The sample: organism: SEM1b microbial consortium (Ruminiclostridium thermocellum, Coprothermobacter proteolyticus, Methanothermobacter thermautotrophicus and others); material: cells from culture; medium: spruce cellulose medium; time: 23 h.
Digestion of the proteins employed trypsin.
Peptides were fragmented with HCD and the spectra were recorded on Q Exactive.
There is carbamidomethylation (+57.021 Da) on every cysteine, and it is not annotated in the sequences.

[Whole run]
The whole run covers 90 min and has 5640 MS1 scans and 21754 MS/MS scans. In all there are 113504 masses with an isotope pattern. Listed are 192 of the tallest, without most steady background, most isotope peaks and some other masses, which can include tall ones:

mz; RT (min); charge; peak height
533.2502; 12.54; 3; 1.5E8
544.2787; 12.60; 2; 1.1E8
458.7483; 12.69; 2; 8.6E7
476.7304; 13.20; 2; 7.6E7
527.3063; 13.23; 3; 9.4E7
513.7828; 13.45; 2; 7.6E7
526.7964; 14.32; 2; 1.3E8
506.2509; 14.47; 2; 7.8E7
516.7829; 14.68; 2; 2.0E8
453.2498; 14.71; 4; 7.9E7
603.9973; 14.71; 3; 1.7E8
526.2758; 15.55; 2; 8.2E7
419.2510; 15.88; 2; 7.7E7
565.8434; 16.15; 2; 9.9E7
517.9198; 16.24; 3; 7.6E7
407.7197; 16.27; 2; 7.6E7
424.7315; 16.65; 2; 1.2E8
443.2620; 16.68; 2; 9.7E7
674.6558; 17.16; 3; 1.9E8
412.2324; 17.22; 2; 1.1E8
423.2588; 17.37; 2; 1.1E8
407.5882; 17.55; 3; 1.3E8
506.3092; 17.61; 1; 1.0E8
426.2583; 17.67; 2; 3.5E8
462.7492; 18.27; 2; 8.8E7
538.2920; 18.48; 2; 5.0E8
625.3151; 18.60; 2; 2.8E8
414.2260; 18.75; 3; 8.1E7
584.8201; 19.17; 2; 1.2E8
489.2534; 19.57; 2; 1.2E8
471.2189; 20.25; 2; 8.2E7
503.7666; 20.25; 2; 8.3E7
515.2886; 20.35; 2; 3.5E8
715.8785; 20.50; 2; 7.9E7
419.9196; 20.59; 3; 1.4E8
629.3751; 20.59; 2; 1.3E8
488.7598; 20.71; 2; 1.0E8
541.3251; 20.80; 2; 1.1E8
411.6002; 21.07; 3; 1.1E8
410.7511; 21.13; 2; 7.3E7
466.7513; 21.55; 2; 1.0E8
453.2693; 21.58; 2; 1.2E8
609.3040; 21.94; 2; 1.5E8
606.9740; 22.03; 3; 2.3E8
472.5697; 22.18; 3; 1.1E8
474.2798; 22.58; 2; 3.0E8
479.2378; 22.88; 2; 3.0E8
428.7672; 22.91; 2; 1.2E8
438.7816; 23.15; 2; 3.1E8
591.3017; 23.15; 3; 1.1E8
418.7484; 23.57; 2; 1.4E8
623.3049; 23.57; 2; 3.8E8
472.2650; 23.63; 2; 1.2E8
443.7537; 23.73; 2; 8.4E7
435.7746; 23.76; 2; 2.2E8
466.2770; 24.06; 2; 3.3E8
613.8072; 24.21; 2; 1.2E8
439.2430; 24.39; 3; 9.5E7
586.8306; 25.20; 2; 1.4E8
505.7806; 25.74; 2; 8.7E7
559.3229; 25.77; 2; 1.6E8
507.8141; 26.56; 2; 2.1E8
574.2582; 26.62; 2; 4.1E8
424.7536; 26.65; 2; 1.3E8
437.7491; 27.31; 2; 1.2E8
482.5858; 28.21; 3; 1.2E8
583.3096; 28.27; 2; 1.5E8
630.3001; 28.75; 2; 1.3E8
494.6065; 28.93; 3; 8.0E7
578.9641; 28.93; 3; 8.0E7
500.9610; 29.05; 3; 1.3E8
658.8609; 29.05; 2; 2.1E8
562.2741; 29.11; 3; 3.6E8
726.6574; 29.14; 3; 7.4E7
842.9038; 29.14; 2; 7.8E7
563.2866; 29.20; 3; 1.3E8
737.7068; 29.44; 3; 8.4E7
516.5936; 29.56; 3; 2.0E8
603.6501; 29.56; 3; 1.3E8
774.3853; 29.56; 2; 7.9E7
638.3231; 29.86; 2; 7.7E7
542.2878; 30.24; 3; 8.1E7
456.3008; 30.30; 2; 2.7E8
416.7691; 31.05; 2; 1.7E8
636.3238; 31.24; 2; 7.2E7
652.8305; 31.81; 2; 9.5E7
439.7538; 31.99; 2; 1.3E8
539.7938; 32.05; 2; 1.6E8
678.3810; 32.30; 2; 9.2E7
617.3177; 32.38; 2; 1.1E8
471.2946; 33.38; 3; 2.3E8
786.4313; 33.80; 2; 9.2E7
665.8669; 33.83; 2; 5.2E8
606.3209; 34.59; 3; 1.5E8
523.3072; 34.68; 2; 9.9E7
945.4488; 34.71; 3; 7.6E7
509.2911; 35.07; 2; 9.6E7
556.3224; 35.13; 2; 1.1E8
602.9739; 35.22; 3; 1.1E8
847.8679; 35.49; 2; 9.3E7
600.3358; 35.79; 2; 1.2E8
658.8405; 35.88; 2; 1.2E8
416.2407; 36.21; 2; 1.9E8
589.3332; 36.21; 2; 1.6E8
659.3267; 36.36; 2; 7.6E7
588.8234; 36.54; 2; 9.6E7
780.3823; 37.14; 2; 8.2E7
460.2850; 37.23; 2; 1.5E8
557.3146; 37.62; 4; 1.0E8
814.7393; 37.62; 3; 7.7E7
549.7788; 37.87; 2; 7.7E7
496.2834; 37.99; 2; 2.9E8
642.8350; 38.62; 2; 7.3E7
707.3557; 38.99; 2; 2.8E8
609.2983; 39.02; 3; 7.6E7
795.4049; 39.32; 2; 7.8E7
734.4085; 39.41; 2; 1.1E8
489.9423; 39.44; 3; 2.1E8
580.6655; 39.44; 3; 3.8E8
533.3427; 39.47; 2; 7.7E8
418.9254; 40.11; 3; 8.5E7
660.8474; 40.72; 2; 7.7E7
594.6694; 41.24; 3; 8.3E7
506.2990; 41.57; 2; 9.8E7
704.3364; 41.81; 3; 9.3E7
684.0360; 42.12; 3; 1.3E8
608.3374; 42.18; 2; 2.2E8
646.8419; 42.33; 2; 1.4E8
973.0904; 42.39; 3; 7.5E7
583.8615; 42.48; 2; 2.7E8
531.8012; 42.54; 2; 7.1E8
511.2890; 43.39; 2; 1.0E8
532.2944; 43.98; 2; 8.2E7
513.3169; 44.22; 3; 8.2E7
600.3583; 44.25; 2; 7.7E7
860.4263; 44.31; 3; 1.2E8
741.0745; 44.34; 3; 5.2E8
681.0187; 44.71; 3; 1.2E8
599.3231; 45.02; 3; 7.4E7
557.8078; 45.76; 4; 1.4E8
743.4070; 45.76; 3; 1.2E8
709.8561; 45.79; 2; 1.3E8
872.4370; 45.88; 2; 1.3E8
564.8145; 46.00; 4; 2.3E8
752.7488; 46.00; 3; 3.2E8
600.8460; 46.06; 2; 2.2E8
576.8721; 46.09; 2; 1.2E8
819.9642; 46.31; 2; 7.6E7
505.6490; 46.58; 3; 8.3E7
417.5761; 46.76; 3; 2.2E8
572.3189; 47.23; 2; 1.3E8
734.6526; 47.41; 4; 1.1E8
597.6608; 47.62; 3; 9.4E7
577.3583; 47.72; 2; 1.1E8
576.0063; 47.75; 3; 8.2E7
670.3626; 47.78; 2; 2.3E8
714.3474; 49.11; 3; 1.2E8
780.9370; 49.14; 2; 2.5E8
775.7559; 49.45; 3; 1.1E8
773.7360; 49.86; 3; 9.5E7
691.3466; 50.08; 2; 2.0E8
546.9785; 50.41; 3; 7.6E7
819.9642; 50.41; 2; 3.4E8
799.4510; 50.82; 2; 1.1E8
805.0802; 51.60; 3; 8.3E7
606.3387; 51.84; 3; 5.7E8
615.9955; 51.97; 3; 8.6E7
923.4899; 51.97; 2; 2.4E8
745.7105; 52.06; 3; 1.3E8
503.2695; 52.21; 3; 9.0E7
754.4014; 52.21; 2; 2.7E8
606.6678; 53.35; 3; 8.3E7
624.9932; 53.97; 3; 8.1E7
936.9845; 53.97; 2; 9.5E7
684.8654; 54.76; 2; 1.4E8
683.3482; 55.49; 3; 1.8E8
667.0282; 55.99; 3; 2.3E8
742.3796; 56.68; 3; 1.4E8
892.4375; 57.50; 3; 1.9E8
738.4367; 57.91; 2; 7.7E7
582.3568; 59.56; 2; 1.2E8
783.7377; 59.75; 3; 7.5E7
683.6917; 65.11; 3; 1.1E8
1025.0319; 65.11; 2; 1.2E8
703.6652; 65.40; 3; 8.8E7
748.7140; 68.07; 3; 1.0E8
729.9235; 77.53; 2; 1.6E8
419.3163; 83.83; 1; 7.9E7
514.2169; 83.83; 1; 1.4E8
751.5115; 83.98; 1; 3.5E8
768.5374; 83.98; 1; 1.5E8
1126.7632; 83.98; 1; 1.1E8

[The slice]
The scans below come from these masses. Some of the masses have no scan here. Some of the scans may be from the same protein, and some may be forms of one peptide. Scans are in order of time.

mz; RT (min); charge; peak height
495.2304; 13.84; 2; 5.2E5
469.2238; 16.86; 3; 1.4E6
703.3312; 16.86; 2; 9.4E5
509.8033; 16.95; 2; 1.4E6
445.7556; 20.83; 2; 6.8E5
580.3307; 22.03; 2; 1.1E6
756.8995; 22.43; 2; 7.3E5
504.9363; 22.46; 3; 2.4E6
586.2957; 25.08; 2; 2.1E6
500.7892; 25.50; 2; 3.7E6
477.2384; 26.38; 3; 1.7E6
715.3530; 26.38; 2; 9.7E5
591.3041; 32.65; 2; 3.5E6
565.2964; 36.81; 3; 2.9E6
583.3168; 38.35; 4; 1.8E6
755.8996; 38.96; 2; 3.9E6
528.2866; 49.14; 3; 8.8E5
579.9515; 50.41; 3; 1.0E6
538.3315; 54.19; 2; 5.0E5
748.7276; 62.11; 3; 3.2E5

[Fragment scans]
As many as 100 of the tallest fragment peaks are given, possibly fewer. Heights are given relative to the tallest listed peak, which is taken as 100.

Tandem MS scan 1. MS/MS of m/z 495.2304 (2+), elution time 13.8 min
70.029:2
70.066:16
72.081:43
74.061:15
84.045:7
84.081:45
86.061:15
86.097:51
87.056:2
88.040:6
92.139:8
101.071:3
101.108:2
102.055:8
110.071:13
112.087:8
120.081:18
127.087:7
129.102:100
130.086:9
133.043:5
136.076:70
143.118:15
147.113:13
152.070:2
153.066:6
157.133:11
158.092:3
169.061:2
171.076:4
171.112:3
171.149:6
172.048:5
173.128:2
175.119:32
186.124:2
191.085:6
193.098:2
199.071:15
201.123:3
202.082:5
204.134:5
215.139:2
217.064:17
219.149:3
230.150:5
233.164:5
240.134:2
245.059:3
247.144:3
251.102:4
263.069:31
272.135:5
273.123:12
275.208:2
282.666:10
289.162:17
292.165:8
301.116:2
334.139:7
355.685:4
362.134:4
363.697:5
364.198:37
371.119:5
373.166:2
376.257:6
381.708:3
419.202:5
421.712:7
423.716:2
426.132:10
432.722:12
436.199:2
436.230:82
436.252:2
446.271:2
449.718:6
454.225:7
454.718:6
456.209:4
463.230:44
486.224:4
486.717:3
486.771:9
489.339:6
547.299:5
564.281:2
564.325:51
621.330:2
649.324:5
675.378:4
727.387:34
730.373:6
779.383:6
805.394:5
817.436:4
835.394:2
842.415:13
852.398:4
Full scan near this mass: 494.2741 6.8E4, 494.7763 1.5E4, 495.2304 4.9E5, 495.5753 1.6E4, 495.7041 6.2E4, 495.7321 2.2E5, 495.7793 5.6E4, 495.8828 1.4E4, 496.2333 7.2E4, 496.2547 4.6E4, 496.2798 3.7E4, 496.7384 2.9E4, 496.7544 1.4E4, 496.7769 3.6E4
Ion assignments:
| m/z | ion |
|---|---|
| 84.081 | imm K-17 |
| 87.056 | imm N |
| 88.040 | imm D |
| 101.108 | imm K |
| 112.087 | imm R-17 |
| 120.081 | imm F |
| 136.076 | imm Y |
| 158.092 | y1-17 |
| 175.119 | y1 |
| 199.071 | b2-64 |
| 245.059 | b2-18 |
| 263.069 | b2 |
| 272.135 | y2-17 |
| 282.666 | y4(2+) |
| 289.162 | y2 |
| 355.685 | y5-17(2+) |
| 362.134 | b3-64 |
| 364.198 | y5(2+) |
| 419.202 | y3-17 |
| 421.712 | y6(2+) |
| 426.132 | b3 |
| 436.230 | y3 |
| 463.230 | parent-64(2+) |
| 486.224 | parent-18(2+) |
| 486.717 | parent-17(2+) |
| 547.299 | y4-17 |
| 564.325 | y4 |
| 727.387 | y5 |
| 842.415 | y6 |
Candidate: M(+15.99)DYKFNR
Assignment confidence: almost certain, 99%
Source protein: Alanine racemase (Cthe_2697, A3DIW7, Acetivibrio thermocellus)

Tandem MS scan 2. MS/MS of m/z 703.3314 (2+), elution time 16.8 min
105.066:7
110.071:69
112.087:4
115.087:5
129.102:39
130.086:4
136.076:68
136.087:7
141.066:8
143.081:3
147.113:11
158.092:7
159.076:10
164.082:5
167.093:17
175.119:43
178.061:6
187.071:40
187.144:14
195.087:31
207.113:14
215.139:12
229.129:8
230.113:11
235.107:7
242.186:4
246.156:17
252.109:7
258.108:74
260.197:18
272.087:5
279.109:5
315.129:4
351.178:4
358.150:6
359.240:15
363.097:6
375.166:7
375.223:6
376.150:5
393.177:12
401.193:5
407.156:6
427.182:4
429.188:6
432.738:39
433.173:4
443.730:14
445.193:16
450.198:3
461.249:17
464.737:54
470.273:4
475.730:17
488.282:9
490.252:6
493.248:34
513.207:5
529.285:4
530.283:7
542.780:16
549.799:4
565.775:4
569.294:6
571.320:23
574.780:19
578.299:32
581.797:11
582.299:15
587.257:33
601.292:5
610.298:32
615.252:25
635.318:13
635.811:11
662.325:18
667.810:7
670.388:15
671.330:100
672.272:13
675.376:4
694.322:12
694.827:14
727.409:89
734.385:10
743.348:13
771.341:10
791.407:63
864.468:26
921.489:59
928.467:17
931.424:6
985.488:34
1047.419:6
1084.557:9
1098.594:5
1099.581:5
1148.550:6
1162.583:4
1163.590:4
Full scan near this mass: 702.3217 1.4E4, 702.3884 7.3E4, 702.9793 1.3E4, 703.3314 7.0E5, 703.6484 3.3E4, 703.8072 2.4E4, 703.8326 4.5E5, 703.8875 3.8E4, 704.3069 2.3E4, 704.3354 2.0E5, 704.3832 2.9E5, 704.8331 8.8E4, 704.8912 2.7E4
Ion assignments:
| m/z | ion |
|---|---|
| 110.071 | imm H |
| 112.087 | imm R-17 |
| 136.076 | imm Y |
| 158.092 | y1-17 |
| 159.076 | a2 |
| 167.093 | internal-GH-28 |
| 175.119 | y1 |
| 187.071 | b2 |
| 195.087 | internal-GH |
| 207.113 | internal-AY-28 |
| 229.129 | y2-17 |
| 230.113 | a3 |
| 235.107 | internal-AY |
| 246.156 | y2 |
| 252.109 | internal-GHG |
| 258.108 | b3 |
| 351.178 | internal-GHGV |
| 358.150 | internal-YGH |
| 359.240 | y3 |
| 376.150 | internal-VM(+15.99)E |
| 407.156 | internal-DAYG |
| 429.188 | internal-AYGH |
| 432.738 | y8-64(2+) |
| 433.173 | internal-GVM(+15.99)E |
| 461.249 | y9-64(2+) |
| 464.737 | y8(2+) |
| 470.273 | y4-18 |
| 488.282 | y4 |
| 493.248 | y9(2+) |
| 542.780 | y10-64(2+) |
| 565.775 | y10-18(2+) |
| 571.320 | y5-64 |
| 574.780 | y10(2+) |
| 578.299 | y11-64(2+) |
| 587.257 | a6 |
| 601.292 | y11-18(2+) |
| 610.298 | y11(2+) |
| 615.252 | b6 |
| 635.318 | y5 |
| 635.811 | y12-64(2+) |
| 667.810 | y12(2+) |
| 670.388 | y6-64 |
| 671.330 | parent-64(2+) |
| 672.272 | b7 |
| 694.322 | parent-18(2+) |
| 694.827 | parent-18(2+) iso1 |
| 727.409 | y7-64 |
| 734.385 | y6 |
| 743.348 | a8 |
| 771.341 | b8 |
| 791.407 | y7 |
| 864.468 | y8-64 |
| 921.489 | y9-64 |
| 928.467 | y8 |
| 985.488 | y9 |
| 1047.419 | b10 |
| 1084.557 | y10-64 |
| 1148.550 | y10 |
Candidate: ADAYGHGVM(+15.99)EIAR
Assignment confidence: almost certain, 99%
Source protein: Alanine racemase (Cthe_2697, A3DIW7, Acetivibrio thermocellus)

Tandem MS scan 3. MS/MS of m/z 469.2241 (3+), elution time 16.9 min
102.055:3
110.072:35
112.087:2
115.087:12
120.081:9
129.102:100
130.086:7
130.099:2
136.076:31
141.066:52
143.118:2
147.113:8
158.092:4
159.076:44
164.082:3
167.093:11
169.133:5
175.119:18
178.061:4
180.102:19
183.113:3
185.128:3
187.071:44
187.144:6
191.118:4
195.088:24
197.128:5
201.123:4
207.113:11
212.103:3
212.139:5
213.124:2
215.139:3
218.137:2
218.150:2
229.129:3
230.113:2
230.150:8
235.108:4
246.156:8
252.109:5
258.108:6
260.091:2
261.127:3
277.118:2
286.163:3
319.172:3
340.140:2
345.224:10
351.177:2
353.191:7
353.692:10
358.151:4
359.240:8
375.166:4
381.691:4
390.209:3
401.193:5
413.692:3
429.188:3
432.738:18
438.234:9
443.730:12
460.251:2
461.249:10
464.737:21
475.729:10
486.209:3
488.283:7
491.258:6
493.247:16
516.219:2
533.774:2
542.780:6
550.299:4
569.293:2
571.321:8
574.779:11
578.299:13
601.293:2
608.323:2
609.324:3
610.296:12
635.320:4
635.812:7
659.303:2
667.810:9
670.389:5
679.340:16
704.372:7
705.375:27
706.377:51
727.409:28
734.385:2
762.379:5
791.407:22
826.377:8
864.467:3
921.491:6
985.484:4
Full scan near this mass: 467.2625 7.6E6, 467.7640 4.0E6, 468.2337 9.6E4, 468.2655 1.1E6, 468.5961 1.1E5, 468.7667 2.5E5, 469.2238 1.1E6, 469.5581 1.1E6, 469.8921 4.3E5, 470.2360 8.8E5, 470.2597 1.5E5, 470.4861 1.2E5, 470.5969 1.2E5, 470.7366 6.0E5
The same neutral mass as scan 2, at another charge and at about the same time. Recurring here: scan 2's y6, y7, y8(2+), y9, y9(2+), y10(2+), y11(2+) and y12(2+).
Ion assignments:
| m/z | ion |
|---|---|
| 102.055 | imm E |
| 110.072 | imm H |
| 112.087 | imm R-17 |
| 136.076 | imm Y |
| 158.092 | y1-17 |
| 159.076 | a2 |
| 175.119 | y1 |
| 187.071 | b2 |
| 229.129 | y2-17 |
| 230.113 | a3 |
| 246.156 | y2 |
| 252.109 | internal-GHG |
| 258.108 | b3 |
| 351.177 | internal-GHGV |
| 358.151 | internal-YGH |
| 359.240 | y3 |
| 429.188 | internal-AYGH |
| 432.738 | y8-64(2+) |
| 461.249 | y9-64(2+) |
| 464.737 | y8(2+) |
| 488.283 | y4 |
| 493.247 | y9(2+) |
| 542.780 | y10-64(2+) |
| 571.321 | y5-64 |
| 574.779 | y10(2+) |
| 578.299 | y11-64(2+) |
| 601.293 | y11-18(2+) |
| 610.296 | y11(2+) |
| 635.320 | y5 |
| 635.812 | y12-64(2+) |
| 659.303 | y12-17(2+) |
| 667.810 | y12(2+) |
| 670.389 | y6-64 |
| 727.409 | y7-64 |
| 734.385 | y6 |
| 791.407 | y7 |
| 864.467 | y8-64 |
| 921.491 | y9-64 |
| 985.484 | y9 |
Candidate: ADAYGHGVM(+15.99)EIAR
Assignment confidence: almost certain, 99%
Source protein: Alanine racemase (Cthe_2697, A3DIW7, Acetivibrio thermocellus)

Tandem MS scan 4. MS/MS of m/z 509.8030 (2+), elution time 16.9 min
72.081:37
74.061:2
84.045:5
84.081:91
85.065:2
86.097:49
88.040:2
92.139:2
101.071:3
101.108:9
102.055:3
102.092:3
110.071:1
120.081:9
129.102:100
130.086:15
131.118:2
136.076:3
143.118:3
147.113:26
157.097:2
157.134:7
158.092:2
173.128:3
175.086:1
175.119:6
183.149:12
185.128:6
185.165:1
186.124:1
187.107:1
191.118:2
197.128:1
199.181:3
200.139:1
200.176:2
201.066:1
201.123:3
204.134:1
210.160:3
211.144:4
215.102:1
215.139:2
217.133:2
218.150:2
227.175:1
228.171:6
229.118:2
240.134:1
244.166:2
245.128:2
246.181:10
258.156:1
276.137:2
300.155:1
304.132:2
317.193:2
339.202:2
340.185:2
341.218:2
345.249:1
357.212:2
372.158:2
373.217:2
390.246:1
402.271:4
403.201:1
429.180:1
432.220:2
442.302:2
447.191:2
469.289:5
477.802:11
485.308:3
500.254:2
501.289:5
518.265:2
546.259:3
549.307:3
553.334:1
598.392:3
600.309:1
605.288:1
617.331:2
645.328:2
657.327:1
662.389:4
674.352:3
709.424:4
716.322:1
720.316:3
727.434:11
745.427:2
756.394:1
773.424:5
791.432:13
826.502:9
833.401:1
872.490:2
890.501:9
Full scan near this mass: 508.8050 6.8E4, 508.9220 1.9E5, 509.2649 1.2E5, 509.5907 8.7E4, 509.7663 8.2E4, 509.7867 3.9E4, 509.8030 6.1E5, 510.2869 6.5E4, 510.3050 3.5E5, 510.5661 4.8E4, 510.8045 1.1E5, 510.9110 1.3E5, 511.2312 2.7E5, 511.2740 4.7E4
Ion assignments:
| m/z | ion |
|---|---|
| 72.081 | imm V |
| 84.045 | imm E-18 |
| 84.081 | imm K-17 |
| 86.097 | imm L/I |
| 101.108 | a1 |
| 102.055 | imm E |
| 129.102 | y1-18 |
| 130.086 | y1-17 |
| 147.113 | y1 |
| 200.176 | a2 |
| 210.160 | b2-18 |
| 211.144 | b2-17 |
| 228.171 | b2 |
| 246.181 | y2 |
| 304.132 | internal-M(+15.99)GV |
| 339.202 | b3-18 |
| 340.185 | b3-17 |
| 345.249 | y3 |
| 357.212 | b3 |
| 402.271 | y4 |
| 403.201 | internal-M(+15.99)GVV |
| 447.191 | internal-EIM(+15.99)G |
| 477.802 | parent-64(2+) |
| 485.308 | y5-64 |
| 501.289 | parent-17(2+) |
| 549.307 | y5 |
| 553.334 | b5-64 |
| 598.392 | y6-64 |
| 600.309 | b5-17 |
| 617.331 | b5 |
| 657.327 | b6-17 |
| 662.389 | y6 |
| 674.352 | b6 |
| 709.424 | b7-64 |
| 727.434 | y7-64 |
| 745.427 | a7 |
| 756.394 | b7-17 |
| 773.424 | b7 |
| 791.432 | y7 |
| 826.502 | y8-64 |
| 872.490 | b8 |
| 890.501 | y8 |
Candidate: KVEIM(+15.99)GVVK
Assignment confidence: almost certain, 99%
Source protein: Alanine racemase (Cthe_2697, A3DIW7, Acetivibrio thermocellus)

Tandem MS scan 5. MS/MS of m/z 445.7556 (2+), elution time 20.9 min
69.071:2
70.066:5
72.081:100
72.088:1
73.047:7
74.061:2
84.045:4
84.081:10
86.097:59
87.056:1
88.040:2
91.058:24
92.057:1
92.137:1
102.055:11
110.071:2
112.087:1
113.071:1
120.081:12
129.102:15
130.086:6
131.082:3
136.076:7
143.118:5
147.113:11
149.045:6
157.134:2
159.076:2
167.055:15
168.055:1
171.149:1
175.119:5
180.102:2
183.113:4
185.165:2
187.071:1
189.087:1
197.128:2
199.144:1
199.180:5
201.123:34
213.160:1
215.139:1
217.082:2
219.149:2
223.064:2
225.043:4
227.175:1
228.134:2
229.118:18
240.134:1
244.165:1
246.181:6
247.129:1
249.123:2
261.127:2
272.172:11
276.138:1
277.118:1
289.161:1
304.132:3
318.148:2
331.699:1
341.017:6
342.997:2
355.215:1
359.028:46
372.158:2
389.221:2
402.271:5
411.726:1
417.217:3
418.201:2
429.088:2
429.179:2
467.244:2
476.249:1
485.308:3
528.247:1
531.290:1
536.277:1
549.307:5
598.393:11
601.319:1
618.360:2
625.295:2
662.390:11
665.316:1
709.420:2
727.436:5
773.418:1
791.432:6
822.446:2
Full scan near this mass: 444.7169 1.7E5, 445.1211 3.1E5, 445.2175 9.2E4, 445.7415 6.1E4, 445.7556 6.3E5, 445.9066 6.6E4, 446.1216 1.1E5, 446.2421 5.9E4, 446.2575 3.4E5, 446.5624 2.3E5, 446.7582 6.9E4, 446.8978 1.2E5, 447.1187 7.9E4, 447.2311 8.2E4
Against scan 4, the neutral mass is about 128.09 Da lighter. The peaks in common include scan 4's y1, y2, y4, y5, y6 and y7. Shifted by that mass: that scan's b3 to 229.118 (b2 here).
Ion assignments:
| m/z | ion |
|---|---|
| 72.081 | imm V |
| 84.045 | imm E-18 |
| 84.081 | imm K-17 |
| 86.097 | imm L/I |
| 102.055 | imm E |
| 129.102 | y1-18 |
| 130.086 | y1-17 |
| 147.113 | y1 |
| 171.149 | internal-VV-28 |
| 199.144 | internal-VV |
| 201.123 | a2 |
| 229.118 | b2 |
| 246.181 | y2 |
| 261.127 | internal-IM(+15.99) |
| 304.132 | internal-M(+15.99)GV |
| 318.148 | internal-IM(+15.99)G |
| 331.699 | y6(2+) |
| 402.271 | y4 |
| 417.217 | internal-IM(+15.99)GV |
| 485.308 | y5-64 |
| 528.247 | b5-18 |
| 549.307 | y5 |
| 598.393 | y6-64 |
| 662.390 | y6 |
| 727.436 | y7-64 |
| 773.418 | y7-18 |
| 791.432 | y7 |
Candidate: VEIM(+15.99)GVVK
Assignment confidence: almost certain, 99%
Source protein: Alanine racemase (Cthe_2697, A3DIW7, Acetivibrio thermocellus)

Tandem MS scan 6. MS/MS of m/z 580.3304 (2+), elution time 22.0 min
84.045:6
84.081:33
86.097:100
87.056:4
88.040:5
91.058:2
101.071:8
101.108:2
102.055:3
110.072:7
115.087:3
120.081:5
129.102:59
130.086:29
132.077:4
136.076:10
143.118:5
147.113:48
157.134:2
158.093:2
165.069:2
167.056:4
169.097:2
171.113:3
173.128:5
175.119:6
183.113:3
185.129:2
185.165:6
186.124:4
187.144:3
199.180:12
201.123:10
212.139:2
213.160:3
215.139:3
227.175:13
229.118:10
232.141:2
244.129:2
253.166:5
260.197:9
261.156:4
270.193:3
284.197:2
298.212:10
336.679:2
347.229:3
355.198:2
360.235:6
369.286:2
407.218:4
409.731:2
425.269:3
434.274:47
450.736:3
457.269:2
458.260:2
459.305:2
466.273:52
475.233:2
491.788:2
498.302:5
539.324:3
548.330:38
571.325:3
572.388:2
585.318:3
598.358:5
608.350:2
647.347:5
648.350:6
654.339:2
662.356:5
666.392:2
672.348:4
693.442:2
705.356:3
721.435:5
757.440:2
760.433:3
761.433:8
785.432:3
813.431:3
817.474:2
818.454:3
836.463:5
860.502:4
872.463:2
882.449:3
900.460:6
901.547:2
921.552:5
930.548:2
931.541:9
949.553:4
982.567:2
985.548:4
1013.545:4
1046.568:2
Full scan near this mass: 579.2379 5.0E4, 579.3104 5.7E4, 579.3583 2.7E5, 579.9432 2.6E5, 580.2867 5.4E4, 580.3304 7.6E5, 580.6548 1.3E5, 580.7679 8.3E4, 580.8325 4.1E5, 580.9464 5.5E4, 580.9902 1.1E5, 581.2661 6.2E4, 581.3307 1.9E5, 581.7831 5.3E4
Ion assignments:
| m/z | ion |
|---|---|
| 84.081 | imm K-17 |
| 86.097 | imm L/I |
| 88.040 | imm D |
| 101.108 | imm K |
| 129.102 | y1-18 |
| 130.086 | y1-17 |
| 147.113 | y1 |
| 169.097 | internal-PA |
| 201.123 | a2 |
| 229.118 | b2 |
| 260.197 | y2 |
| 270.193 | internal-LR |
| 347.229 | y3 |
| 407.218 | b7(2+) |
| 409.731 | y7(2+) |
| 434.274 | y8-64(2+) |
| 450.736 | b8(2+) |
| 457.269 | y8-18(2+) |
| 466.273 | y8(2+) |
| 498.302 | b4 |
| 548.330 | parent-64(2+) |
| 571.325 | parent-18(2+) |
| 598.358 | y6-64 |
| 662.356 | y6 |
| 666.392 | b6 |
| 785.432 | a7 |
| 813.431 | b7 |
| 818.454 | y7 |
| 836.463 | b8-64 |
| 872.463 | a8 |
| 882.449 | b8-18 |
| 900.460 | b8 |
| 931.541 | y8 |
| 949.553 | b9-64 |
| 982.567 | y9-64 |
| 985.548 | a9 |
| 1013.545 | b9 |
| 1046.568 | y9 |
Candidate: IDLRPAM(+15.99)SLK
Assignment confidence: almost certain, 99%
Source protein: Alanine racemase (Cthe_2697, A3DIW7, Acetivibrio thermocellus)

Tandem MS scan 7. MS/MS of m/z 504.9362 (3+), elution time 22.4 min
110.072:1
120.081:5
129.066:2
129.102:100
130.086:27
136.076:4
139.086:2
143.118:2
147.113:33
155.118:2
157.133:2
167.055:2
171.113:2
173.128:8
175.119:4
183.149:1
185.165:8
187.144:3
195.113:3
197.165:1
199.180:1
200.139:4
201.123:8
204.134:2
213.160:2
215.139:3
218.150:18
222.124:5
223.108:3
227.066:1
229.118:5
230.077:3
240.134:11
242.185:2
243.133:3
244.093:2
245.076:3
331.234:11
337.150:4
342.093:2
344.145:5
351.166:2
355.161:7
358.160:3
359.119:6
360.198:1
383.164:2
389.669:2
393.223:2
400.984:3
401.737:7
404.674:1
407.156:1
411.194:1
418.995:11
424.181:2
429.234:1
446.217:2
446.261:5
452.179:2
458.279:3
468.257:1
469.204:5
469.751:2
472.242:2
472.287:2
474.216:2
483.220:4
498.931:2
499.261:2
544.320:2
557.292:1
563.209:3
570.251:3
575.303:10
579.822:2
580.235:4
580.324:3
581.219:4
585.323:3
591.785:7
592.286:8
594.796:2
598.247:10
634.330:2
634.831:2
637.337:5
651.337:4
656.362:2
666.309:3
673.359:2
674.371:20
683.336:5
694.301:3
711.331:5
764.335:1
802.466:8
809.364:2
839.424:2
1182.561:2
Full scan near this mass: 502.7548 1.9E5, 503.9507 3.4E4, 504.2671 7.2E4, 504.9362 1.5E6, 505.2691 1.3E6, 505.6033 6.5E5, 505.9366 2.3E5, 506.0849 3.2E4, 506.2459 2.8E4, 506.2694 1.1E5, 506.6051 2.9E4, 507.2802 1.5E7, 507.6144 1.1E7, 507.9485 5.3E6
Ion assignments:
| m/z | ion |
|---|---|
| 129.102 | y1-18 |
| 130.086 | y1-17 |
| 147.113 | y1 |
| 200.139 | y2-18 |
| 201.123 | y2-17 |
| 215.139 | internal-EI-28 |
| 218.150 | y2 |
| 222.124 | b2-18 |
| 223.108 | b2-17 |
| 227.066 | internal-ED-18 |
| 229.118 | internal-VE |
| 230.077 | internal-DN |
| 240.134 | b2 |
| 242.185 | internal-IK |
| 243.133 | internal-EI |
| 244.093 | internal-NE |
| 245.076 | internal-ED |
| 331.234 | y3 |
| 337.150 | b3-18 |
| 344.145 | internal-VED |
| 355.161 | b3 |
| 358.160 | internal-EDL |
| 359.119 | internal-DNE |
| 393.223 | y7-17(2+) |
| 401.737 | y7(2+) |
| 429.234 | y4-17 |
| 446.261 | y4 |
| 452.179 | b4-17 |
| 458.279 | y8(2+) |
| 469.204 | b4 |
| 469.751 | b8(2+) |
| 472.242 | internal-KVED |
| 498.931 | parent-18(3+) |
| 499.261 | parent-17(3+) |
| 557.292 | y5-18 |
| 570.251 | a5 |
| 575.303 | y5 |
| 579.822 | y10(2+) |
| 580.235 | b5-18 |
| 581.219 | b5-17 |
| 591.785 | b10(2+) |
| 592.286 | b10(2+) iso1 |
| 598.247 | b5 |
| 637.337 | y11(2+) |
| 656.362 | y6-18 |
| 674.371 | y6 |
| 683.336 | a6 |
| 694.301 | b6-17 |
| 711.331 | b6 |
| 802.466 | y7 |
| 839.424 | b7 |
| 1182.561 | b10 |
Candidate: (-17.03)-QKDNEIKVEDLAK
Assignment confidence: almost certain, 99%
Source protein: Alanine racemase (Cthe_2697, A3DIW7, Acetivibrio thermocellus)

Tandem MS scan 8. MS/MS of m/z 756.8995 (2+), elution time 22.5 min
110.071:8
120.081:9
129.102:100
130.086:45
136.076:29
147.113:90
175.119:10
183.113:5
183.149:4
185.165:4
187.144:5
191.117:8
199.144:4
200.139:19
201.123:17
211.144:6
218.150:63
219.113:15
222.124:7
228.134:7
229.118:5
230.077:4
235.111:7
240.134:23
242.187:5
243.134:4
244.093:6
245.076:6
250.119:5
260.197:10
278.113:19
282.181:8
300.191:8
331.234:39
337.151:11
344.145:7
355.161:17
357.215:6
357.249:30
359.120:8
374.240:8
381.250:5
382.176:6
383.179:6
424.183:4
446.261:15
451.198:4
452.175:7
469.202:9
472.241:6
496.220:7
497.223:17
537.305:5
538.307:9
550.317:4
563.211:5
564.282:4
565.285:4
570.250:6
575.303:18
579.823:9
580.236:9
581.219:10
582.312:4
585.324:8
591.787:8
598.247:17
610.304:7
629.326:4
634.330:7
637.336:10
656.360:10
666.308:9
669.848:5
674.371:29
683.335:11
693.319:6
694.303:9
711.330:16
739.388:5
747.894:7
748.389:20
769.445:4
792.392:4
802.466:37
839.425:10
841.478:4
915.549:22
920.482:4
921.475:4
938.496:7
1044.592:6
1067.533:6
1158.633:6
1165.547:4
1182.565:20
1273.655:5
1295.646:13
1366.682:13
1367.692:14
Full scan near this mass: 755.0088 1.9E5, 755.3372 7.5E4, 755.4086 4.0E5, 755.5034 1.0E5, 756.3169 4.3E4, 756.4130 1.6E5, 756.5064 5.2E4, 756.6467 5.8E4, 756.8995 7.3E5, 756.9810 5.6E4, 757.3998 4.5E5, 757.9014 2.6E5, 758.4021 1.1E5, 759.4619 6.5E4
Same neutral mass as scan 7, in a different charge state and at about the same time. Shared peaks include scan 7's y2, y3, y4, y5, y6, y7, y10(2+) and y11(2+).
Ion assignments:
| m/z | ion |
|---|---|
| 129.102 | y1-18 |
| 130.086 | y1-17 |
| 147.113 | y1 |
| 200.139 | y2-18 |
| 201.123 | y2-17 |
| 218.150 | y2 |
| 222.124 | b2-18 |
| 229.118 | internal-VE |
| 230.077 | internal-DN |
| 240.134 | b2 |
| 242.187 | internal-IK |
| 243.134 | internal-EI |
| 244.093 | internal-NE |
| 245.076 | internal-ED |
| 331.234 | y3 |
| 337.151 | b3-18 |
| 344.145 | internal-VED |
| 355.161 | b3 |
| 357.215 | internal-KVE |
| 359.120 | internal-DNE |
| 446.261 | y4 |
| 451.198 | b4-18 |
| 452.175 | b4-17 |
| 469.202 | b4 |
| 472.241 | internal-KVED |
| 570.250 | a5 |
| 575.303 | y5 |
| 579.823 | y10(2+) |
| 580.236 | b5-18 |
| 581.219 | b5-17 |
| 591.787 | b10(2+) |
| 598.247 | b5 |
| 637.336 | y11(2+) |
| 656.360 | y6-18 |
| 674.371 | y6 |
| 683.335 | a6 |
| 693.319 | b6-18 |
| 694.303 | b6-17 |
| 711.330 | b6 |
| 747.894 | parent-18(2+) |
| 748.389 | parent-17(2+) |
| 802.466 | y7 |
| 839.425 | b7 |
| 915.549 | y8 |
| 920.482 | b8-18 |
| 921.475 | b8-17 |
| 938.496 | b8 |
| 1044.592 | y9 |
| 1067.533 | b9 |
| 1158.633 | y10 |
| 1182.565 | b10 |
| 1273.655 | y11 |
| 1295.646 | b11 |
| 1366.682 | b12 |
| 1367.692 | b12 iso1 |
Candidate: (-17.03)-QKDNEIKVEDLAK
Assignment confidence: almost certain, 99%
Source protein: Alanine racemase (Cthe_2697, A3DIW7, Acetivibrio thermocellus)

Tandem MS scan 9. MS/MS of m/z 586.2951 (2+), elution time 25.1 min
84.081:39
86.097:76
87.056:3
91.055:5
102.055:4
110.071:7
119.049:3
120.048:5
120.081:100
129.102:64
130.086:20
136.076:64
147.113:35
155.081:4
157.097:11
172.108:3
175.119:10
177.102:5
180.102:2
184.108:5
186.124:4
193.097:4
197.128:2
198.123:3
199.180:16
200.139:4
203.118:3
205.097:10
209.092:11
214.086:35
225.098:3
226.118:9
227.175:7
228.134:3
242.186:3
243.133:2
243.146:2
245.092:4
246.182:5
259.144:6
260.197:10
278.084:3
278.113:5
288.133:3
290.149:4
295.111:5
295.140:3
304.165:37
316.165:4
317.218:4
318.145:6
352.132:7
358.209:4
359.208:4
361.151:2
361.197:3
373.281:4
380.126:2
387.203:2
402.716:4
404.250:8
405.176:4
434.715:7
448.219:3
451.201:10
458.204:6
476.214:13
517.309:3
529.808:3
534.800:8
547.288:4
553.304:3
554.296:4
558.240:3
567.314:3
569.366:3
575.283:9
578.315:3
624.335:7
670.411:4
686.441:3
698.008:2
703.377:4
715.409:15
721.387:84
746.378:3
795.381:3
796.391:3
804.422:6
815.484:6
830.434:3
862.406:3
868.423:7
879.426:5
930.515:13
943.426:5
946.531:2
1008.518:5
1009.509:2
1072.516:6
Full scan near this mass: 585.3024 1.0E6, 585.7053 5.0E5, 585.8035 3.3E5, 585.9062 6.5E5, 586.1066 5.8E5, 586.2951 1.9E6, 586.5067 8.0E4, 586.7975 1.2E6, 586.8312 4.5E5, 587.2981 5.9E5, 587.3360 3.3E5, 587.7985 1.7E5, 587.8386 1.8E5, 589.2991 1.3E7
Ion assignments:
| m/z | ion |
|---|---|
| 84.081 | imm K-17 |
| 120.081 | imm F |
| 129.102 | a2 |
| 130.086 | y1-17 |
| 136.076 | imm Y |
| 147.113 | y1 |
| 155.081 | internal-PG |
| 157.097 | b2 |
| 177.102 | internal-GF-28 |
| 205.097 | internal-GF |
| 246.182 | y2 |
| 295.111 | internal-FM(+15.99) |
| 304.165 | b3 |
| 317.218 | y3 |
| 318.145 | internal-PGY |
| 352.132 | internal-GFM(+15.99) |
| 361.197 | y7(2+) |
| 387.203 | b4-64 |
| 402.716 | y8-64(2+) |
| 404.250 | y4 |
| 405.176 | internal-PGYS |
| 434.715 | y8(2+) |
| 451.201 | b4 |
| 476.214 | internal-PGYSA |
| 554.296 | parent-64(2+) |
| 567.314 | y5 |
| 575.283 | internal-PGYSAV |
| 624.335 | y6 |
| 703.377 | y7-18 |
| 721.387 | y7 |
| 804.422 | y8-64 |
| 862.406 | b9-64 |
| 868.423 | y8 |
| 1008.518 | y10-64 |
| 1072.516 | y10 |
Candidate: VGFM(+15.99)PGYSAVK
Assignment confidence: almost certain, 99%
Source protein: Alanine racemase (Cthe_2697, A3DIW7, Acetivibrio thermocellus)

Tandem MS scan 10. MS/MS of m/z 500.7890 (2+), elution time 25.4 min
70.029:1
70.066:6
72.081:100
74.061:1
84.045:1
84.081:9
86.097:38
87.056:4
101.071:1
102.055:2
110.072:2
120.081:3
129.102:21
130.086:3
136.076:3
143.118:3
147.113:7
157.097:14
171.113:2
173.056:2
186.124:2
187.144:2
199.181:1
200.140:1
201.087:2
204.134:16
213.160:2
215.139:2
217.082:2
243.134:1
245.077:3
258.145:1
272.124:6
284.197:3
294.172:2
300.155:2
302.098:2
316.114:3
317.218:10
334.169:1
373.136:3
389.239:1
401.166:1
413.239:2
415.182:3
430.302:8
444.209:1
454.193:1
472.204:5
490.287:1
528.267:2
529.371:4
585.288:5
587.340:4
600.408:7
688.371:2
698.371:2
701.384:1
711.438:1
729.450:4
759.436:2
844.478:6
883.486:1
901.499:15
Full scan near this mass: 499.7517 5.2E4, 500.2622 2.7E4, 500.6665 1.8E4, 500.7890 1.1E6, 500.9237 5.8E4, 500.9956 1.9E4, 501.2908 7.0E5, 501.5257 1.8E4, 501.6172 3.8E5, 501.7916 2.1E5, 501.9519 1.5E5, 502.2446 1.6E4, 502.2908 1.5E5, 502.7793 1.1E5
Ion assignments:
| m/z | ion |
|---|---|
| 72.081 | imm V |
| 84.045 | imm E-18 |
| 84.081 | imm K-17 |
| 86.097 | imm L/I |
| 102.055 | imm E |
| 129.102 | a2 |
| 130.086 | y1-17 |
| 143.118 | internal-AV-28 |
| 147.113 | y1 |
| 157.097 | b2 |
| 171.113 | internal-AV |
| 173.056 | internal-GD |
| 186.124 | y2-18 |
| 201.087 | internal-EA |
| 204.134 | y2 |
| 213.160 | internal-VL |
| 217.082 | internal-DE-28 |
| 245.077 | internal-DE |
| 272.124 | b3 |
| 284.197 | internal-AVL |
| 300.155 | internal-EAV |
| 302.098 | internal-GDE |
| 316.114 | internal-DEA |
| 317.218 | y3 |
| 373.136 | internal-GDEA |
| 401.166 | b4 |
| 413.239 | internal-EAVL |
| 415.182 | internal-DEAV |
| 430.302 | y4 |
| 444.209 | a5 |
| 454.193 | b5-18 |
| 472.204 | b5 |
| 529.371 | y5 |
| 600.408 | y6 |
| 711.438 | y7-18 |
| 729.450 | y7 |
| 844.478 | y8 |
| 883.486 | y9-18 |
| 901.499 | y9 |
Candidate: VGDEAVLIGK
Assignment confidence: almost certain, 99%
Source protein: Alanine racemase (Cthe_2697, A3DIW7, Acetivibrio thermocellus)

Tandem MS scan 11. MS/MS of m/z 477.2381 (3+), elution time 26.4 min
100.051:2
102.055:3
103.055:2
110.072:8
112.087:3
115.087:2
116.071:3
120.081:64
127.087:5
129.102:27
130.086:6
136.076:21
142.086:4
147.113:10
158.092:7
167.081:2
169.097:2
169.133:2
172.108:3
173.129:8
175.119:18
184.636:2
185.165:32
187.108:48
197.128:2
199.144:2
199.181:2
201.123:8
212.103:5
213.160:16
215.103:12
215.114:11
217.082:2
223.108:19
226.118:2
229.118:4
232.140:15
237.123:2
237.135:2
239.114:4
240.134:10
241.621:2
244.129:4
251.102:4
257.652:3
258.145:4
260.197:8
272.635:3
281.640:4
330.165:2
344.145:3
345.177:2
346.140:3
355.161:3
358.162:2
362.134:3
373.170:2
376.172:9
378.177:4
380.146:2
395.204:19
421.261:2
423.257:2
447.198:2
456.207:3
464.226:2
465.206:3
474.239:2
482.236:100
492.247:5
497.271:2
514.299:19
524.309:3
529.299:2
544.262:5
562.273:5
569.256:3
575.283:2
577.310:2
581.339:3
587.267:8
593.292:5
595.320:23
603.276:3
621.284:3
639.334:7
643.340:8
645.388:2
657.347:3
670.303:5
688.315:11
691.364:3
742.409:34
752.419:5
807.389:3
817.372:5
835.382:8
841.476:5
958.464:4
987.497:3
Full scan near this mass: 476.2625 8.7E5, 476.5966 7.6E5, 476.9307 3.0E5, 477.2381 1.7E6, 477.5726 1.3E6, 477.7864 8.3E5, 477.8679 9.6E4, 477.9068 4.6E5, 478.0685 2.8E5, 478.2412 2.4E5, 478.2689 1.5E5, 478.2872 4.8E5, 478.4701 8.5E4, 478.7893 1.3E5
Ion assignments:
| m/z | ion |
|---|---|
| 102.055 | imm E |
| 112.087 | imm R-17 |
| 120.081 | imm F |
| 136.076 | imm Y |
| 158.092 | y1-17 |
| 173.129 | internal-IS-28 |
| 175.119 | y1 |
| 187.108 | a2 |
| 201.123 | internal-IS |
| 215.103 | b2 |
| 215.114 | y2-17 |
| 217.082 | internal-DT |
| 223.108 | internal-SY-28 |
| 229.118 | internal-VE |
| 232.140 | y2 |
| 240.134 | internal-EK-18 |
| 241.621 | y4(2+) |
| 244.129 | internal-KD |
| 251.102 | internal-SY |
| 258.145 | internal-EK |
| 344.145 | b3 |
| 345.177 | internal-KDT |
| 355.161 | internal-EKD-18 |
| 373.170 | internal-EKD |
| 378.177 | y3-17 |
| 395.204 | y3 |
| 464.226 | y4-18 |
| 465.206 | y4-17 |
| 482.236 | y4 |
| 492.247 | internal-KDTF |
| 569.256 | b5-18 |
| 577.310 | y5-18 |
| 587.267 | b5 |
| 595.320 | y5 |
| 670.303 | b6-18 |
| 688.315 | b6 |
| 807.389 | a7 |
| 817.372 | b7-18 |
| 835.382 | b7 |
| 958.464 | y8 |
Candidate: DVEKDTFISYGR
Assignment confidence: almost certain, 99%
Source protein: Alanine racemase (Cthe_2697, A3DIW7, Acetivibrio thermocellus)
Probably mixed in: THHVSILDTYIK (3+), giving y1 147.113, b2 239.114, y2 260.197, b3 376.172, y3 423.257, y4 524.309, b5 562.273, y5 639.334, y6 752.419

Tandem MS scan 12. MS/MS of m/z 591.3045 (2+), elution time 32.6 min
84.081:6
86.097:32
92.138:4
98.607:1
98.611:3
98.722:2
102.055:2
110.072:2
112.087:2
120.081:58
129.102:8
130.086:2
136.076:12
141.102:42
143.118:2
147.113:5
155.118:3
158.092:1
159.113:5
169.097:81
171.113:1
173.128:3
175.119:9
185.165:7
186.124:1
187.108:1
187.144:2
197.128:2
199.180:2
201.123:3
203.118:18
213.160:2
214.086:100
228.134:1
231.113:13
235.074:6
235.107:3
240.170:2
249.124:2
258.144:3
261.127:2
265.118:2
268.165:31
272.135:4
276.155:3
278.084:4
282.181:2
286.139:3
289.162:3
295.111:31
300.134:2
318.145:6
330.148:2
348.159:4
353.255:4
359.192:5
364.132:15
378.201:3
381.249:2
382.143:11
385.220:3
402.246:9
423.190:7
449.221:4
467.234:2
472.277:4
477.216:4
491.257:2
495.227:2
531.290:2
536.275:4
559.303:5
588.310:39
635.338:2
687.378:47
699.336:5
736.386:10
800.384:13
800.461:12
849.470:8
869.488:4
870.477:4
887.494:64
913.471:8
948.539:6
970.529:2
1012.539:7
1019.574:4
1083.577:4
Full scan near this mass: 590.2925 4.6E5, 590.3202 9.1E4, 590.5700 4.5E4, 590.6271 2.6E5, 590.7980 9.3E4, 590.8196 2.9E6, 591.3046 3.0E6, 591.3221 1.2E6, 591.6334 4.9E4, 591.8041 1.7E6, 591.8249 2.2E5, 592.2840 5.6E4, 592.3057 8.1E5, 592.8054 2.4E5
Ion assignments:
| m/z | ion |
|---|---|
| 86.097 | imm L/I |
| 102.055 | imm E |
| 112.087 | imm R-17 |
| 120.081 | imm F |
| 158.092 | y1-17 |
| 173.128 | internal-SI-28 |
| 175.119 | y1 |
| 185.165 | internal-IV-28 |
| 201.123 | internal-SI |
| 213.160 | internal-IV |
| 228.134 | internal-LN |
| 231.113 | b2-64 |
| 235.074 | internal-M(+15.99)S |
| 272.135 | y2-17 |
| 286.139 | internal-VGE |
| 289.162 | y2 |
| 295.111 | b2 |
| 318.145 | b3-64 |
| 330.148 | internal-M(+15.99)SI-18 |
| 348.159 | internal-M(+15.99)SI |
| 364.132 | b3-18 |
| 382.143 | b3 |
| 385.220 | y3-17 |
| 402.246 | y3 |
| 467.234 | a4 |
| 477.216 | b4-18 |
| 495.227 | b4 |
| 531.290 | y4 |
| 559.303 | parent-64(2+) |
| 588.310 | y5 |
| 687.378 | y6 |
| 800.461 | y7 |
| 869.488 | y8-18 |
| 887.494 | y8 |
| 970.529 | y9-64 |
Candidate: FM(+15.99)SIVGELNR
Assignment confidence: almost certain, 99%
Source protein: Alanine racemase (Cthe_2697, A3DIW7, Acetivibrio thermocellus)

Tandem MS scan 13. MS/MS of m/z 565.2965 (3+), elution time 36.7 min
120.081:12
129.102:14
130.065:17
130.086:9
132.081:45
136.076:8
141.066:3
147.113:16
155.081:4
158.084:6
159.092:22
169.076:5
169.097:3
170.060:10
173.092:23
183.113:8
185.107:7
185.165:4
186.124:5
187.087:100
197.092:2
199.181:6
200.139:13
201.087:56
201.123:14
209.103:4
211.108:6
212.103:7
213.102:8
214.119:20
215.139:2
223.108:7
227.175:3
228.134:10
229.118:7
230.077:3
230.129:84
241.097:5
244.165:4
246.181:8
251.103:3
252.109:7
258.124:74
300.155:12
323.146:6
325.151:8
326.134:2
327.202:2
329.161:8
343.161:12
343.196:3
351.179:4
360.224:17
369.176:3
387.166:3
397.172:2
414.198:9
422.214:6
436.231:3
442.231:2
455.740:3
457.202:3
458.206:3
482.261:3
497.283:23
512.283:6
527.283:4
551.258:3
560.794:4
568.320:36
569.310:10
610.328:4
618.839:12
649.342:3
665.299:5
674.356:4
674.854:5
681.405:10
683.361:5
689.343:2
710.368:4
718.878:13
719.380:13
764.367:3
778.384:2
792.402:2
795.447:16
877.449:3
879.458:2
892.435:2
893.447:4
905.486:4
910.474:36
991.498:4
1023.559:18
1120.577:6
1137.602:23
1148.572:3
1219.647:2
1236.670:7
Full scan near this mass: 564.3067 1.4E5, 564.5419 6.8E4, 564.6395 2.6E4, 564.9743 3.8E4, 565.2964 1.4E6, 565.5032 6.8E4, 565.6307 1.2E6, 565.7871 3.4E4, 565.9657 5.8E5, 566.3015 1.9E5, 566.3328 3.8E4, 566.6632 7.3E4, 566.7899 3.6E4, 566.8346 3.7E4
Ion assignments:
| m/z | ion |
|---|---|
| 129.102 | y1-18 |
| 130.086 | y1-17 |
| 147.113 | y1 |
| 159.092 | imm W |
| 173.092 | internal-AE-28 |
| 186.124 | internal-VN-28 |
| 200.139 | internal-NL-28 |
| 201.087 | internal-AE |
| 201.123 | internal-EV-28 |
| 209.103 | internal-AH |
| 211.108 | internal-EV-18 |
| 214.119 | internal-VN |
| 228.134 | internal-NL |
| 229.118 | internal-EV |
| 230.077 | internal-DN |
| 230.129 | a2 |
| 246.181 | y2 |
| 252.109 | internal-HN |
| 258.124 | b2 |
| 300.155 | internal-AEV |
| 323.146 | internal-AHN |
| 325.151 | internal-EVN-18 |
| 327.202 | internal-VNL |
| 329.161 | b3 |
| 343.161 | internal-EVN |
| 343.196 | y3-17 |
| 351.179 | internal-HNV |
| 360.224 | y3 |
| 387.166 | internal-WAE |
| 414.198 | internal-AEVN |
| 422.214 | internal-AHNV |
| 436.231 | internal-NIAH |
| 442.231 | internal-VNLD |
| 455.740 | y8(2+) |
| 457.202 | internal-NLDN |
| 458.206 | b4 |
| 497.283 | y4 |
| 512.283 | y9(2+) |
| 560.794 | y10-17(2+) |
| 568.320 | y5 |
| 569.310 | y10(2+) |
| 610.328 | y11-17(2+) |
| 618.839 | y11(2+) |
| 674.356 | y12-18(2+) |
| 674.854 | y12-18(2+) iso1 |
| 681.405 | y6 |
| 683.361 | y12(2+) |
| 710.368 | y13-17(2+) |
| 718.878 | y13(2+) |
| 719.380 | y13(2+) iso1 |
| 795.447 | y7 |
| 893.447 | y8-17 |
| 910.474 | y8 |
| 1023.559 | y9 |
| 1120.577 | y10-17 |
| 1137.602 | y10 |
| 1219.647 | y11-17 |
| 1236.670 | y11 |
Candidate: AWAEVNLDNIAHNVK
Assignment confidence: almost certain, 98%
Source protein: Alanine racemase (Cthe_2697, A3DIW7, Acetivibrio thermocellus)

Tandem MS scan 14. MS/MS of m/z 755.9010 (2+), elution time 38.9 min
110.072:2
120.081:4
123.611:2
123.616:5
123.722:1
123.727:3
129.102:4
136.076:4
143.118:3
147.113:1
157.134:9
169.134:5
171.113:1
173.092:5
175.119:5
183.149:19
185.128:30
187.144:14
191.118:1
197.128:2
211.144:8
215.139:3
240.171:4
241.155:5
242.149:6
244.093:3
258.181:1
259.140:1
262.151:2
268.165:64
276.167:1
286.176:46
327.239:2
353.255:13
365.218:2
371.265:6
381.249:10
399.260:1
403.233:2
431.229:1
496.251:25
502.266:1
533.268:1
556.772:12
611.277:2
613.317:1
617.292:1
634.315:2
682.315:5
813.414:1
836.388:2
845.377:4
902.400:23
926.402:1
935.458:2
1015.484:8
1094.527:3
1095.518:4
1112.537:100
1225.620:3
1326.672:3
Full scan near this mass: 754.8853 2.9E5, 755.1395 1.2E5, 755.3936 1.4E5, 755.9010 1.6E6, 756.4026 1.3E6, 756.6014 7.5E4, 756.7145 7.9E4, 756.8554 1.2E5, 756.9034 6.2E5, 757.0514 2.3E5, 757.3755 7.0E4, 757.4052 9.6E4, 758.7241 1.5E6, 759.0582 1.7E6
Ion assignments:
| m/z | ion |
|---|---|
| 136.076 | imm Y |
| 143.118 | internal-IG-28 |
| 157.134 | a2 |
| 171.113 | internal-IG |
| 173.092 | internal-AT |
| 175.119 | y1 |
| 183.149 | internal-IP-28 |
| 185.128 | b2 |
| 187.144 | internal-TI-28 |
| 197.128 | internal-TI-18 |
| 211.144 | internal-IP |
| 215.139 | internal-TI |
| 244.093 | internal-ADG |
| 258.181 | a3 |
| 259.140 | y2-17 |
| 268.165 | b3-18 |
| 276.167 | y2 |
| 286.176 | b3 |
| 371.265 | a4 |
| 381.249 | b4-18 |
| 399.260 | b4 |
| 431.229 | internal-PIGY |
| 496.251 | y4 |
| 502.266 | internal-PIGYA |
| 556.772 | y10(2+) |
| 611.277 | y5 |
| 613.317 | y11(2+) |
| 617.292 | internal-PIGYAD |
| 682.315 | y6 |
| 845.377 | y7 |
| 902.400 | y8 |
| 1015.484 | y9 |
| 1094.527 | y10-18 |
| 1095.518 | y10-17 |
| 1112.537 | y10 |
| 1225.620 | y11 |
| 1326.672 | y12 |
Candidate: IATIPIGYADGYTR
Assignment confidence: almost certain, 99%
Source protein: Alanine racemase (Cthe_2697, A3DIW7, Acetivibrio thermocellus)

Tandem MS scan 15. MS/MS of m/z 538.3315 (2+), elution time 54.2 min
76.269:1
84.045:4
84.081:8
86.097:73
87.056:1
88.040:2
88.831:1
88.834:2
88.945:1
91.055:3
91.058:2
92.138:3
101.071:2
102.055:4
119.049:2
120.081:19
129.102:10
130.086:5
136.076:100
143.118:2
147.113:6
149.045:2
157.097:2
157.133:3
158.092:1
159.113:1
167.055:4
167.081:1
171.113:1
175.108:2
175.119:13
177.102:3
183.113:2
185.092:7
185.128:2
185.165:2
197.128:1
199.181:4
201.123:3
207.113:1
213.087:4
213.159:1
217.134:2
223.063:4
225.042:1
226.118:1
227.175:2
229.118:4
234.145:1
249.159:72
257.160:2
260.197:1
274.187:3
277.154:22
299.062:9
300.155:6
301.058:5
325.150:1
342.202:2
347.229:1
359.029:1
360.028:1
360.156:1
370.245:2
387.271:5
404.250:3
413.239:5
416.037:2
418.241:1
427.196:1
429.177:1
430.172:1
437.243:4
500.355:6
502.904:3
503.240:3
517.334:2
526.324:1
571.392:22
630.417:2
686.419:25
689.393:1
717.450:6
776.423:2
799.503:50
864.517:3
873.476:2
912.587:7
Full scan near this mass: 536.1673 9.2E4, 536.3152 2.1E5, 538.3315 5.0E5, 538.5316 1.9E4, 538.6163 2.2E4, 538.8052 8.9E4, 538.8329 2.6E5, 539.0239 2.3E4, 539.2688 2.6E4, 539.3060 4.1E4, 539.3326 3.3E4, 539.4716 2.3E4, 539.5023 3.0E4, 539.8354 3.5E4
Ion assignments:
| m/z | ion |
|---|---|
| 86.097 | imm L/I |
| 88.040 | imm D |
| 136.076 | imm Y |
| 157.133 | internal-AL-28 |
| 158.092 | y1-17 |
| 175.119 | y1 |
| 185.128 | internal-AL |
| 185.165 | internal-LV-28 |
| 199.181 | internal-LL-28 |
| 201.123 | internal-LD-28 |
| 213.159 | internal-LV |
| 227.175 | internal-LL |
| 229.118 | internal-LD |
| 249.159 | a2 |
| 257.160 | y2-17 |
| 274.187 | y2 |
| 277.154 | b2 |
| 300.155 | internal-LDA |
| 342.202 | internal-LLD |
| 370.245 | y3-17 |
| 387.271 | y3 |
| 413.239 | internal-LLDA |
| 500.355 | y4 |
| 571.392 | y5 |
| 686.419 | y6 |
| 689.393 | b6 |
| 799.503 | y7 |
| 912.587 | y8 |
Candidate: YLLDALLVR
Assignment confidence: almost certain, 99%
Source protein: serine-type D-Ala-D-Ala carboxypeptidase (Cthe_1231, A3DET4, Acetivibrio thermocellus)

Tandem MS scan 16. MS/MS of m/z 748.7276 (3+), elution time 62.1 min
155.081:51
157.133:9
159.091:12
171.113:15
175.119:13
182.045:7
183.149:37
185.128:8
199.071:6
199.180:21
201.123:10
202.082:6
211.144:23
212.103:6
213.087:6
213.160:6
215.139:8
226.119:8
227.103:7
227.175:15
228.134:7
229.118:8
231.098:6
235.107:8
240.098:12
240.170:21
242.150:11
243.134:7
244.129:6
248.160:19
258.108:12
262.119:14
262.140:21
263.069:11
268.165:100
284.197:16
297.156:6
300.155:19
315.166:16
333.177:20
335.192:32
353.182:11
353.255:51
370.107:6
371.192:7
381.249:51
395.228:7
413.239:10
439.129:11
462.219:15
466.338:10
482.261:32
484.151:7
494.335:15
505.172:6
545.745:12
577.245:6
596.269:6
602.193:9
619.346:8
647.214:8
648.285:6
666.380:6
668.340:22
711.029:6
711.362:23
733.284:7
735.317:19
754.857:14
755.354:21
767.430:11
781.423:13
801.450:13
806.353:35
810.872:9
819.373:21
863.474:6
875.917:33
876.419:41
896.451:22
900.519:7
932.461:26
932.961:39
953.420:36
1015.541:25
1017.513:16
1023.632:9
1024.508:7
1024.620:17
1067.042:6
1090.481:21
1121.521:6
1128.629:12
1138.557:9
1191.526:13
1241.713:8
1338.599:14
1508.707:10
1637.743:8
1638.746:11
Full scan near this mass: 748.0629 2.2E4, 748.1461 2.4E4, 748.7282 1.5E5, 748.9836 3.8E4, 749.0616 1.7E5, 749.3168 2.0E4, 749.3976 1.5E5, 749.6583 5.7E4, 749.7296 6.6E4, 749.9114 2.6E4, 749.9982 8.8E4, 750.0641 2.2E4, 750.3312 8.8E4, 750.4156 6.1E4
Ion assignments:
| m/z | ion |
|---|---|
| 155.081 | internal-PG |
| 171.113 | internal-GI |
| 183.149 | a2 |
| 199.180 | internal-II-28 |
| 211.144 | b2 |
| 215.139 | internal-IE-28 |
| 227.175 | internal-II |
| 240.170 | a3 |
| 243.134 | internal-IE |
| 244.129 | y2-18 |
| 262.140 | y2 |
| 268.165 | b3 |
| 284.197 | internal-GII |
| 300.155 | internal-IEG |
| 315.166 | y3-18 |
| 333.177 | y3 |
| 353.255 | a4 |
| 381.249 | b4 |
| 413.239 | internal-IIEG |
| 462.219 | y4 |
| 466.338 | a5 |
| 494.335 | b5 |
| 545.745 | y10(2+) |
| 577.245 | y5 |
| 596.269 | y11(2+) |
| 648.285 | y6 |
| 711.029 | y20(3+) |
| 735.317 | y7 |
| 754.857 | y14(2+) |
| 755.354 | y14(2+) iso1 |
| 806.353 | y8 |
| 819.373 | y15(2+) |
| 875.917 | y16(2+) |
| 876.419 | y16(2+) iso1 |
| 932.461 | y17(2+) |
| 932.961 | y17(2+) iso1 |
| 953.420 | y9 |
| 1017.513 | y19(2+) |
| 1090.481 | y10 |
| 1191.526 | y11 |
| 1338.599 | y12 |
| 1508.707 | y14 |
| 1637.743 | y15 |
| 1638.746 | y15 iso1 |
Candidate: LPGIIIEGLFTHFASADEADK
Assignment confidence: almost certain, 99%
Source protein: Alanine racemase (Cthe_2697, A3DIW7, Acetivibrio thermocellus)

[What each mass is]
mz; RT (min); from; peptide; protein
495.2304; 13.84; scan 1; M(+15.99)DYKFNR; Alanine racemase (A3DIW7)
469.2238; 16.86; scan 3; ADAYGHGVM(+15.99)EIAR; Alanine racemase (A3DIW7)
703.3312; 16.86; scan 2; ADAYGHGVM(+15.99)EIAR; Alanine racemase (A3DIW7)
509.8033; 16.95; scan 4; KVEIM(+15.99)GVVK; Alanine racemase (A3DIW7)
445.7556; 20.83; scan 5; VEIM(+15.99)GVVK; Alanine racemase (A3DIW7)
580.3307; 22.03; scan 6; IDLRPAM(+15.99)SLK; Alanine racemase (A3DIW7)
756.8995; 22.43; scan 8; (-17.03)-QKDNEIKVEDLAK; Alanine racemase (A3DIW7)
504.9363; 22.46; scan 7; (-17.03)-QKDNEIKVEDLAK; Alanine racemase (A3DIW7)
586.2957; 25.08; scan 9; VGFM(+15.99)PGYSAVK; Alanine racemase (A3DIW7)
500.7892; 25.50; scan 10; VGDEAVLIGK; Alanine racemase (A3DIW7)
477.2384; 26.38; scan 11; DVEKDTFISYGR; Alanine racemase (A3DIW7)
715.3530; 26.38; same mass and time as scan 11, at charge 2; DVEKDTFISYGR; Alanine racemase (A3DIW7)
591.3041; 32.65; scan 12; FM(+15.99)SIVGELNR; Alanine racemase (A3DIW7)
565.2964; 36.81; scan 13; AWAEVNLDNIAHNVK; Alanine racemase (A3DIW7)
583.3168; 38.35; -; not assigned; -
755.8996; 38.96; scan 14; IATIPIGYADGYTR; Alanine racemase (A3DIW7)
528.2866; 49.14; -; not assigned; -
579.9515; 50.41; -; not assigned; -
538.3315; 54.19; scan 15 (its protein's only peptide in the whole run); YLLDALLVR; serine-type D-Ala-D-Ala carboxypeptidase (A3DET4) (rests on one peptide)
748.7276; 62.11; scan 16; LPGIIIEGLFTHFASADEADK; Alanine racemase (A3DIW7)

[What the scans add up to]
- Scans 1, 2, 3, 4, 5, 6, 7, 8, 9, 10, 11, 12, 13, 14 and 16: 13 peptides of Alanine racemase (Cthe_2697, A3DIW7, Acetivibrio thermocellus). These scans cover residues 3-24, 33-54, 140-150, 158-178, 188-197, 244-253, 261-272, 282-295 and 334-356 of its 391 residues.